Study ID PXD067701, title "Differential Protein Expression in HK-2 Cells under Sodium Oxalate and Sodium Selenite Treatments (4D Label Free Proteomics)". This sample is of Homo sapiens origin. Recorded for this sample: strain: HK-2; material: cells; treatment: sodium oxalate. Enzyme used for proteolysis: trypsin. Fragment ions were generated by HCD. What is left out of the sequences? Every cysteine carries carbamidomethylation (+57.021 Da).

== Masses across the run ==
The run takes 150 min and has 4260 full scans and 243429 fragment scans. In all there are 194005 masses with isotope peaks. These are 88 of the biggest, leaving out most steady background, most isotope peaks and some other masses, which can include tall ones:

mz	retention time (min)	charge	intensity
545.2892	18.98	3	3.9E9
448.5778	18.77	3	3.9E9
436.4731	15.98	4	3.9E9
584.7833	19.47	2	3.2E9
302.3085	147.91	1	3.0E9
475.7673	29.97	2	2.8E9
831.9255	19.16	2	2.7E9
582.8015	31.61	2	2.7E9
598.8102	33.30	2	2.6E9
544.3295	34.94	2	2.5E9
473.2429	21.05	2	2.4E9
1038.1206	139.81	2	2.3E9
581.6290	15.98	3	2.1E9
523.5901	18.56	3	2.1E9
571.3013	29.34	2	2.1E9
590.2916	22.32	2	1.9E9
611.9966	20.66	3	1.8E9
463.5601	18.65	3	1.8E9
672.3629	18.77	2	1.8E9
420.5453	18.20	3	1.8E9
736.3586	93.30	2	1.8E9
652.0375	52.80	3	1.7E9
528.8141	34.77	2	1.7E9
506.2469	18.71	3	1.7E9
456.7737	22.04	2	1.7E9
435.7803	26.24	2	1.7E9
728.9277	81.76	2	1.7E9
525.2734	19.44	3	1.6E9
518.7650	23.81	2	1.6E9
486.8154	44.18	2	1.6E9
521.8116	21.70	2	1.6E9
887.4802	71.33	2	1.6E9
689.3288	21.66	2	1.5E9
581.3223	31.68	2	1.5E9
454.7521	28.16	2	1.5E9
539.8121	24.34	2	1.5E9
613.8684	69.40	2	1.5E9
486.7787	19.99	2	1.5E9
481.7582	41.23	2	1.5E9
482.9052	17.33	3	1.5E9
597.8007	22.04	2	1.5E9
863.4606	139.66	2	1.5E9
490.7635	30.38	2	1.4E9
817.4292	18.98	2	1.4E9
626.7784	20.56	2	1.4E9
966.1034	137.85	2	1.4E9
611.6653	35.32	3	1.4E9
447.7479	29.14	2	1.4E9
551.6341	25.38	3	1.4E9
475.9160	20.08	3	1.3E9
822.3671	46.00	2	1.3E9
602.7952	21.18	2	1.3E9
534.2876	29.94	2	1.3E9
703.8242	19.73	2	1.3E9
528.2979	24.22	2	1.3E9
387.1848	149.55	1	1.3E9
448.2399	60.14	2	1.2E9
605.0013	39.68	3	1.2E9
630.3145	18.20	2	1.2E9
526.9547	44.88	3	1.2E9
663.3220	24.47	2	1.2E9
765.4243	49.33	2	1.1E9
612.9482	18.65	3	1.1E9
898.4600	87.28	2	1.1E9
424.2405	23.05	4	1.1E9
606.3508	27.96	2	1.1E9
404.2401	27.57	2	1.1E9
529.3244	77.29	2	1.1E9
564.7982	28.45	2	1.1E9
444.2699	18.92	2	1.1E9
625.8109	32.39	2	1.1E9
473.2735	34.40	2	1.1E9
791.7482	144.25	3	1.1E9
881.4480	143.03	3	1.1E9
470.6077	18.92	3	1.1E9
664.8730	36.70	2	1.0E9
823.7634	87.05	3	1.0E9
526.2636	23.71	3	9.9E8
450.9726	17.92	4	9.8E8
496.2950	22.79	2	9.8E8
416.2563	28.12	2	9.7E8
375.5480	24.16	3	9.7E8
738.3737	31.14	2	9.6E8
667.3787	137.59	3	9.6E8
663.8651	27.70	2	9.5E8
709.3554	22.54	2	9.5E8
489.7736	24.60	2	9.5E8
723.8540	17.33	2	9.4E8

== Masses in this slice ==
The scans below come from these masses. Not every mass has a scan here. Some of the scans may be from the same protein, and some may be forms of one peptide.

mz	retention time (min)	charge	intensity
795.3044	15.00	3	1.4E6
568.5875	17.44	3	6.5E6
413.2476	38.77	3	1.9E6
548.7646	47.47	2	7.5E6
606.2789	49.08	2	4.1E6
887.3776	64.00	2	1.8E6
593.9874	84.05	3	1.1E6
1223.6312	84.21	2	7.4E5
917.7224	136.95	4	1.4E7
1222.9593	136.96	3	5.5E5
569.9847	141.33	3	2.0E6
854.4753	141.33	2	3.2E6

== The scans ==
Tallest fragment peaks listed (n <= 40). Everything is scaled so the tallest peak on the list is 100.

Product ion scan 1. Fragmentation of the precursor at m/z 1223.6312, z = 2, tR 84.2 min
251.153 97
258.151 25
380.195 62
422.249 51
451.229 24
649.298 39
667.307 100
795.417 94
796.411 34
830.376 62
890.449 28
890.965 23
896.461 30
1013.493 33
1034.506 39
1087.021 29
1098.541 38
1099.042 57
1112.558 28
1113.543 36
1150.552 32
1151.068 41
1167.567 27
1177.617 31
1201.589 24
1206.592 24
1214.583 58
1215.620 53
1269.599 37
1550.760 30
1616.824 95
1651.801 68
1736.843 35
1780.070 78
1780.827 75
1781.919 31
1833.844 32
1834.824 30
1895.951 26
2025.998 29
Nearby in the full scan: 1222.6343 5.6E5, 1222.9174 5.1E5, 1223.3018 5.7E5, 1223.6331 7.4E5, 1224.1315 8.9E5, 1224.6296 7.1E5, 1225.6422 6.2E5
First choice: LHEATDYPWRPALTPFEFQK
Est. probability: 99%
Could also be: n/a
Source protein: Laminin subunit gamma-1 (LAMC1, P11047)
Peak labels: y(6) (795.417) | y(7) (896.461) | y(10) (1177.617) | y(14)^2 (890.449) | y(18)^2 (1098.541) | b(2) (251.153) | b(3) (380.195) | b(4) (451.229) | b(6) (667.307) | b(7) (830.376) | b(10) (1269.599) | b(13) (1550.760) | b(14) (1651.801) | b(16) (1895.951) | b(19)^2 (1150.552) | b(6)-H2O (649.298) | y(18)^2 M+1 (1099.042)

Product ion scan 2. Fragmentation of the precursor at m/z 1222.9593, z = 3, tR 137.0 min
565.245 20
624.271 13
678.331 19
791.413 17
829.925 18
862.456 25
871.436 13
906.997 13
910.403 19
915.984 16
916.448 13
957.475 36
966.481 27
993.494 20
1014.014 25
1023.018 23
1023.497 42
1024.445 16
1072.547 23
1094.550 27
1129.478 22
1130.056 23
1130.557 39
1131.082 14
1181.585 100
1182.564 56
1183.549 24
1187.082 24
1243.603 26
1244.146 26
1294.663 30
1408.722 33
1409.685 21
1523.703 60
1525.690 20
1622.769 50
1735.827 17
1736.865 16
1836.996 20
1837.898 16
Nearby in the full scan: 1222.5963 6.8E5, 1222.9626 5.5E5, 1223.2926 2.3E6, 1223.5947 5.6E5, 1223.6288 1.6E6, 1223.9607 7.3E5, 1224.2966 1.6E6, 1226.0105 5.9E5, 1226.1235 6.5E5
First choice: VEEEHTNAIGTLHGGLTATLVDNISTMALLCTER
Est. probability: 90%
Could also be: n/a
Source protein: Acyl-coenzyme A thioesterase 13 (ACOT13, Q9NPJ3)
Peak labels: y(4) (565.245) | y(5) (678.331) | y(6) (791.413) | y(7) (862.456) | y(8) (993.494) | y(9) (1094.550) | y(10) (1181.585) | y(11) (1294.663) | y(12) (1408.722) | y(13) (1523.703) | y(14) (1622.769) | b(5) (624.271) | b(8) (910.403) | b(9) (1023.497) | b(16)^2 (829.925) | b(19)^2 (966.481) | b(20)^2 (1023.018) | b(21)^2 (1072.547) | b(22)^2 (1130.056) | b(23)^2 (1187.082) | b(17)-H2O^2 (871.436) | b(19)-H2O^2 (957.475) | b(20)-H2O^2 (1014.014) | b(22)^2 M+1 (1130.557)

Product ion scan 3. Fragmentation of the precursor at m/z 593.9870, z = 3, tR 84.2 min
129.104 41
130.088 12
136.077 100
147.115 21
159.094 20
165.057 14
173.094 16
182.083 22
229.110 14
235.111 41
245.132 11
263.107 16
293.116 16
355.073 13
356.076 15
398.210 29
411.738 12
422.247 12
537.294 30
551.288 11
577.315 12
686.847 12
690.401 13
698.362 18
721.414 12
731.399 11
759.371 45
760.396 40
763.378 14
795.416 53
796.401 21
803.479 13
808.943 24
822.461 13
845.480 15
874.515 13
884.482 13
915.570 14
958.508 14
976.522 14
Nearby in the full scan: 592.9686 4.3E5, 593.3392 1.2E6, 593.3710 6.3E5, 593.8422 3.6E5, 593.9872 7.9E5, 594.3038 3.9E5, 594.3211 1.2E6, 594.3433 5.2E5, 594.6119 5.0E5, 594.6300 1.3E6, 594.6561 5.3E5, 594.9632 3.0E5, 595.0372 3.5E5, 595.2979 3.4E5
First choice: YPWRPALTPFEFQK
Est. probability: 99%
Could also be: n/a
Source protein: Laminin subunit gamma-1 (LAMC1, P11047)
Peak labels: y(1) (147.115) | y(3) (422.247) | y(4) (551.288) | y(5) (698.362) | y(6) (795.416) | y(6)^2 (398.210) | y(13)^2 (808.943) | b(7) (884.482) | y(1)-H2O (129.104) | y(1)-NH3 (130.088) | int PF (245.132) | imm(Y) (136.077) | imm(W) (159.094)

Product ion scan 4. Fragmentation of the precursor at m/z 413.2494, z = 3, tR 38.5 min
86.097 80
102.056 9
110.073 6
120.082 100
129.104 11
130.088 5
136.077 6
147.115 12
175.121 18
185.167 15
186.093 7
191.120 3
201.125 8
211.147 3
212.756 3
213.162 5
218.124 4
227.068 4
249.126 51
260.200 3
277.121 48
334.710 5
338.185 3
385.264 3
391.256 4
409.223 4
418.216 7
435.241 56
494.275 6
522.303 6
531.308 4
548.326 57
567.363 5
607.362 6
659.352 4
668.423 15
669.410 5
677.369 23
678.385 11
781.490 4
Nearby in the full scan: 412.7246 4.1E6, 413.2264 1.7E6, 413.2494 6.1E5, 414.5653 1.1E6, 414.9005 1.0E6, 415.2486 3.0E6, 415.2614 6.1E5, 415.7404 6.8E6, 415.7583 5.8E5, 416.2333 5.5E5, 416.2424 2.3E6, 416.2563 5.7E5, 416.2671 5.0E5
First choice: EDIVITAHVLK
Est. probability: 85%
Could also be: n/a
Source protein: Acyl-coenzyme A thioesterase 13 (ACOT13, Q9NPJ3)
Peak labels: y(1) (147.115) | y(2) (260.200) | y(5) (567.363) | y(6) (668.423) | y(6)^2 (334.710) | y(7) (781.490) | y(7)^2 (391.256) | y(1)-H2O (129.104) | y(1)-NH3 (130.088) | b(2)-H2O (227.068) | a(1) (102.056) | int TAHV (409.223) | imm(L/I) (86.097) | imm(H) (110.073)

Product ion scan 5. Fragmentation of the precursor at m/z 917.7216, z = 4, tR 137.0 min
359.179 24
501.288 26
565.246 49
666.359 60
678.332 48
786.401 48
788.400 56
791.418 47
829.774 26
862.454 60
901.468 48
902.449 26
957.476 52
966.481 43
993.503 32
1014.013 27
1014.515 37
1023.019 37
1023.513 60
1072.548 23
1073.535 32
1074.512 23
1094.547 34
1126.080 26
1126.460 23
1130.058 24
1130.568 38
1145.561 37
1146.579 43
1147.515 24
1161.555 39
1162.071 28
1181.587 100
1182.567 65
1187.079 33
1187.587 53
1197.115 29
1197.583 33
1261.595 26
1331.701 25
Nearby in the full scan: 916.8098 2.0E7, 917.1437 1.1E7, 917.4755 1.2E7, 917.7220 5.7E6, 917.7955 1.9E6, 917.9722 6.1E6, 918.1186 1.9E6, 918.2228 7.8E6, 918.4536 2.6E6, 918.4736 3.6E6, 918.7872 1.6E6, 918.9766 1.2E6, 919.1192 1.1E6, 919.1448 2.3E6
First choice: VEEEHTNAIGTLHGGLTATLVDNISTMALLCTER picked at isotope +1
Est. probability: 85%
Could also be: n/a
Source protein: Acyl-coenzyme A thioesterase 13 (ACOT13, Q9NPJ3)
Peak labels: y(4) (565.246) | y(5) (678.332) | y(6) (791.418) | y(7) (862.454) | y(8) (993.503) | y(9) (1094.547) | y(10) (1181.587) | b(19)^2 (966.481) | b(20)^2 (1023.019) | b(21)^2 (1072.548) | b(22)^2 (1130.058) | b(23)^2 (1187.079) | b(19)-H2O^2 (957.476) | b(20)-H2O^2 (1014.013) | b(20)-NH3^2 (1014.515) | b(20)^2 M+1 (1023.513) | b(22)^2 M+1 (1130.568) | b(23)^2 M+1 (1187.587)

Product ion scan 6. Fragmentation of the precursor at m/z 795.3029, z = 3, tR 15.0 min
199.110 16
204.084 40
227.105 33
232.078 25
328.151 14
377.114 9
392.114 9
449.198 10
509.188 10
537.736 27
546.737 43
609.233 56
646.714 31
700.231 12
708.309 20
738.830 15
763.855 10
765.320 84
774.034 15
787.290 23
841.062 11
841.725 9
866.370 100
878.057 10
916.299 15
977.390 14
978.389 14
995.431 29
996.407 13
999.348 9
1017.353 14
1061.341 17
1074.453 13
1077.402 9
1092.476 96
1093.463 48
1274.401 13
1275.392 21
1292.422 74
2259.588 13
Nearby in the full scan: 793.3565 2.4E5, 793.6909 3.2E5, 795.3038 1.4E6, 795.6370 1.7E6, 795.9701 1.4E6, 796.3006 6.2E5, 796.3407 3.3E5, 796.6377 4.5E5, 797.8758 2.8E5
First choice: CACNGHSETCDPETGVCNCR
Est. probability: 90%
Could also be: n/a
Source protein: Laminin subunit gamma-1 (LAMC1, P11047)
Peak labels: y(3) (449.198) | y(4) (609.233) | y(5) (708.309) | y(6) (765.320) | y(7) (866.370) | y(8) (995.431) | y(9) (1092.476) | y(9)^2 (546.737) | b(2) (232.078) | b(3) (392.114) | b(6) (700.231) | b(8) (916.299) | b(9) (1017.353) | b(9)^2 (509.188) | b(11) (1292.422) | b(11)^2 (646.714) | y(8)-H2O (977.390) | y(8)-NH3 (978.389) | y(9)-H2O (1074.453) | y(9)-H2O^2 (537.736) | b(9)-H2O (999.348) | b(11)-H2O (1274.401) | b(11)-NH3 (1275.392) | a(2) (204.084) | int PE-CO (199.110) | int PE (227.105) | int PET (328.151) | int TCD (377.114)

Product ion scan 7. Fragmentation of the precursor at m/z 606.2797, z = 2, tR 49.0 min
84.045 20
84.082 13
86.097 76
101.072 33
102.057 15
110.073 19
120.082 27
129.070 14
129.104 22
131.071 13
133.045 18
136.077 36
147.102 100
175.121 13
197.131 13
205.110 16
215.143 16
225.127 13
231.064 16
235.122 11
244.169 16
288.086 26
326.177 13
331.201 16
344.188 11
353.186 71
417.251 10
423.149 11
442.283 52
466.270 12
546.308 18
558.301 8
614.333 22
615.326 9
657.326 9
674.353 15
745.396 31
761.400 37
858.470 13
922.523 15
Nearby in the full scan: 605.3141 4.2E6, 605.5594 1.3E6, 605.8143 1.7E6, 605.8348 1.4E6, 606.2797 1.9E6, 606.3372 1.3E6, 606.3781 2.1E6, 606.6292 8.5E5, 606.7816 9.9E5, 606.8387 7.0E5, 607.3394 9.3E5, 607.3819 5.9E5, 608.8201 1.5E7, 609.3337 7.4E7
First choice: DDGYFGDPLGR
Est. probability: 99%
Could also be: n/a
Source protein: Laminin subunit gamma-1 (LAMC1, P11047)
Peak labels: y(1) (175.121) | y(4) (442.283) | y(6) (614.333) | y(7) (761.400) | b(2) (231.064) | b(3) (288.086) | int DPL (326.177) | imm(L/I) (86.097) | imm(F) (120.082) | imm(Y) (136.077)

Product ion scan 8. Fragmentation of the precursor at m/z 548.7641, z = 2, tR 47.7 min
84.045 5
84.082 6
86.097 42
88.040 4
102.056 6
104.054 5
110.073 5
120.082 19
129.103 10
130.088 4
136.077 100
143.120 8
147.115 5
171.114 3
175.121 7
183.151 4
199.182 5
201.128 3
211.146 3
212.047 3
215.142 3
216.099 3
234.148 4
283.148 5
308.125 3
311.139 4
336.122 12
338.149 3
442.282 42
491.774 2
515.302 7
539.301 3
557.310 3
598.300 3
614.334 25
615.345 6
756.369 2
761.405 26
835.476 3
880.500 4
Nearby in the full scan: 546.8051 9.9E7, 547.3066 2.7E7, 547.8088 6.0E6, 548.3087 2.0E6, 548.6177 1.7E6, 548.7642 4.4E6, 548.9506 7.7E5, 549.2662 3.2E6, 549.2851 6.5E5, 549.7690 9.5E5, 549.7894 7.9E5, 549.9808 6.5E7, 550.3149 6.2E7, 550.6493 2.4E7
Against scan 7, this peptide measures about 115.03 Da lighter. Recurring here: scan 7's y(1), y(4), y(6) and y(7).
First choice: DGYFGDPLGR
Est. probability: 99%
Could also be: n/a
Source protein: Laminin subunit gamma-1 (LAMC1, P11047)
Peak labels: y(1) (175.121) | y(4) (442.282) | y(5) (557.310) | y(6) (614.334) | y(7) (761.405) | b(3) (336.122) | y(5)-H2O (539.301) | a(1) (88.040) | a(3) (308.125) | int LG-CO (143.120) | int LG (171.114) | int PL-CO (183.151) | int PL (211.146) | imm(L/I) (86.097) | imm(F) (120.082) | imm(Y) (136.077)

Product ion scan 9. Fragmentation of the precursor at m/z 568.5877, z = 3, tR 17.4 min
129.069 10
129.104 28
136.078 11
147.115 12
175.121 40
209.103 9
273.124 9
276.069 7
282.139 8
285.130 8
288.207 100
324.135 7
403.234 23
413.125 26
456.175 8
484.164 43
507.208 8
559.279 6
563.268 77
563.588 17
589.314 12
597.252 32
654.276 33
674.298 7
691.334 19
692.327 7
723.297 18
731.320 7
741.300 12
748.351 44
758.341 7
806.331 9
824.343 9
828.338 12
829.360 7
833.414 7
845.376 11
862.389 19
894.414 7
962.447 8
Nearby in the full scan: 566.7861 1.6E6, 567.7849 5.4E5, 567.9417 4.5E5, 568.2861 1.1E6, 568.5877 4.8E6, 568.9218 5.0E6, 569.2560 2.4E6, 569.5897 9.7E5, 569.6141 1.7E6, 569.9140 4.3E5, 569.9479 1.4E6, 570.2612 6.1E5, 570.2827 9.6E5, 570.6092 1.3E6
First choice: DCHALGSTNGQCDIR
Est. probability: 99%
Could also be: n/a
Source protein: Laminin subunit gamma-1 (LAMC1, P11047)
Peak labels: y(1) (175.121) | y(2) (288.207) | y(3) (403.234) | y(4) (563.268) | y(4)^2 (282.139) | y(5) (691.334) | y(6) (748.351) | y(7) (862.389) | b(2) (276.069) | b(3) (413.125) | b(4) (484.164) | b(5) (597.252) | b(6) (654.276) | b(7) (741.300) | b(10)^2 (507.208) | y(5)-NH3 (674.298) | y(6)-NH3 (731.320) | y(7)-NH3 (845.376) | b(7)-H2O (723.297) | b(8)-H2O (824.343) | a(4) (456.175) | int TNG (273.124)

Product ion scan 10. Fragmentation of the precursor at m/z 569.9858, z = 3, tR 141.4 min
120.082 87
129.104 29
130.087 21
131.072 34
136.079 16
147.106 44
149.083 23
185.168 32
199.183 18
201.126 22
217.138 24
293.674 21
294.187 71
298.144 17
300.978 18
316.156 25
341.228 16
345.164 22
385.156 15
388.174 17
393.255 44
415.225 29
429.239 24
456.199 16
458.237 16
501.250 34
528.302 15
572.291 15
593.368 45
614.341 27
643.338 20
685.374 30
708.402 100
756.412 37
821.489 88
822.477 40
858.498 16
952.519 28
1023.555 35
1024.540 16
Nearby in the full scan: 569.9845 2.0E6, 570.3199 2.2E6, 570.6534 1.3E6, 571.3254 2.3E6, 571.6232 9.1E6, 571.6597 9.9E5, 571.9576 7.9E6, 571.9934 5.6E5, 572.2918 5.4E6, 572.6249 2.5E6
First choice: IVQCLAAMLDTVVFK
Est. probability: 99%
Could also be: n/a
Source protein: 26S proteasome non-ATPase regulatory subunit 14 (PSMD14, O00487)
Peak labels: y(2) (294.187) | y(3) (393.255) | y(5) (593.368) | y(6) (708.402) | y(7) (821.489) | y(8) (952.519) | y(9) (1023.555) | b(4) (501.250) | b(5) (614.341) | b(6) (685.374) | b(7) (756.412) | y(1)-H2O (129.104) | y(1)-NH3 (130.087) | a(2) (185.168) | int TV (201.126) | int DTVV (415.225) | int LDTV (429.239) | imm(F) (120.082)

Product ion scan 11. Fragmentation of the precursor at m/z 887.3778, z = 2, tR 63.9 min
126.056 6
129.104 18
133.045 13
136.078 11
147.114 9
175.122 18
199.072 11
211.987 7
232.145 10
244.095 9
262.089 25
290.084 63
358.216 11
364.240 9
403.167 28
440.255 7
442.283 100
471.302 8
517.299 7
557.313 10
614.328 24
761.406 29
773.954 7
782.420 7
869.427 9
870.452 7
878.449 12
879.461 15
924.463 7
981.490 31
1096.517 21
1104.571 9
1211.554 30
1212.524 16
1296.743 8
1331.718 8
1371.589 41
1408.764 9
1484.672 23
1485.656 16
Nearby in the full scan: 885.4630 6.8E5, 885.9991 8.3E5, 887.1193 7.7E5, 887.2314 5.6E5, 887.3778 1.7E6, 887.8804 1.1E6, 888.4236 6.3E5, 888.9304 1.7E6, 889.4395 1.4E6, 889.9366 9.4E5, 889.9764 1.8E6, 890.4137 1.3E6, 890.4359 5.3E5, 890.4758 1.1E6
Against scan 7, this peptide measures about 562.20 Da heavier. Recurring here: scan 7's y(1), y(4), y(6) and y(7).
First choice: CELCDDGYFGDPLGR
Est. probability: 99%
Could also be: n/a
Source protein: Laminin subunit gamma-1 (LAMC1, P11047)
Peak labels: y(1) (175.122) | y(2) (232.145) | y(4) (442.283) | y(5) (557.313) | y(6) (614.328) | y(7) (761.406) | y(8) (924.463) | y(9) (981.490) | y(10) (1096.517) | y(11) (1211.554) | y(12) (1371.589) | y(13) (1484.672) | b(2) (290.084) | b(3) (403.167) | a(1) (133.045) | a(2) (262.089) | imm(Y) (136.078)

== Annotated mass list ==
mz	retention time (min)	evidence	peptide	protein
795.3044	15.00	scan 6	CACNGHSETCDPETGVCNCR	LAMC1
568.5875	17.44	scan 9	DCHALGSTNGQCDIR	LAMC1
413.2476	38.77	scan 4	EDIVITAHVLK	ACOT13
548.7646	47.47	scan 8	DGYFGDPLGR	LAMC1
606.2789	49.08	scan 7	DDGYFGDPLGR	LAMC1
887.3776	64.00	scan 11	CELCDDGYFGDPLGR	LAMC1
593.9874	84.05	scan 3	YPWRPALTPFEFQK	LAMC1
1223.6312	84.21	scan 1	LHEATDYPWRPALTPFEFQK	LAMC1
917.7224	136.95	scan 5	VEEEHTNAIGTLHGGLTATLVDNISTMALLCTER picked at isotope +1	ACOT13
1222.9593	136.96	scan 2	VEEEHTNAIGTLHGGLTATLVDNISTMALLCTER	ACOT13
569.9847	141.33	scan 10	IVQCLAAMLDTVVFK	PSMD14
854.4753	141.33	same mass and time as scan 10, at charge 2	IVQCLAAMLDTVVFK	PSMD14

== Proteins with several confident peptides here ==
- Scans 1, 3, 6, 7, 8, 9 and 11: 7 peptides of Laminin subunit gamma-1 (LAMC1, P11047). These scans cover residues 627-646, 724-743, 804-818 and 936-950 of its 1609 residues.
- Scans 2, 4 and 5: 2 peptides of Acyl-coenzyme A thioesterase 13 (ACOT13, Q9NPJ3). These scans cover residues 44-77 and 98-108 of its 140 residues.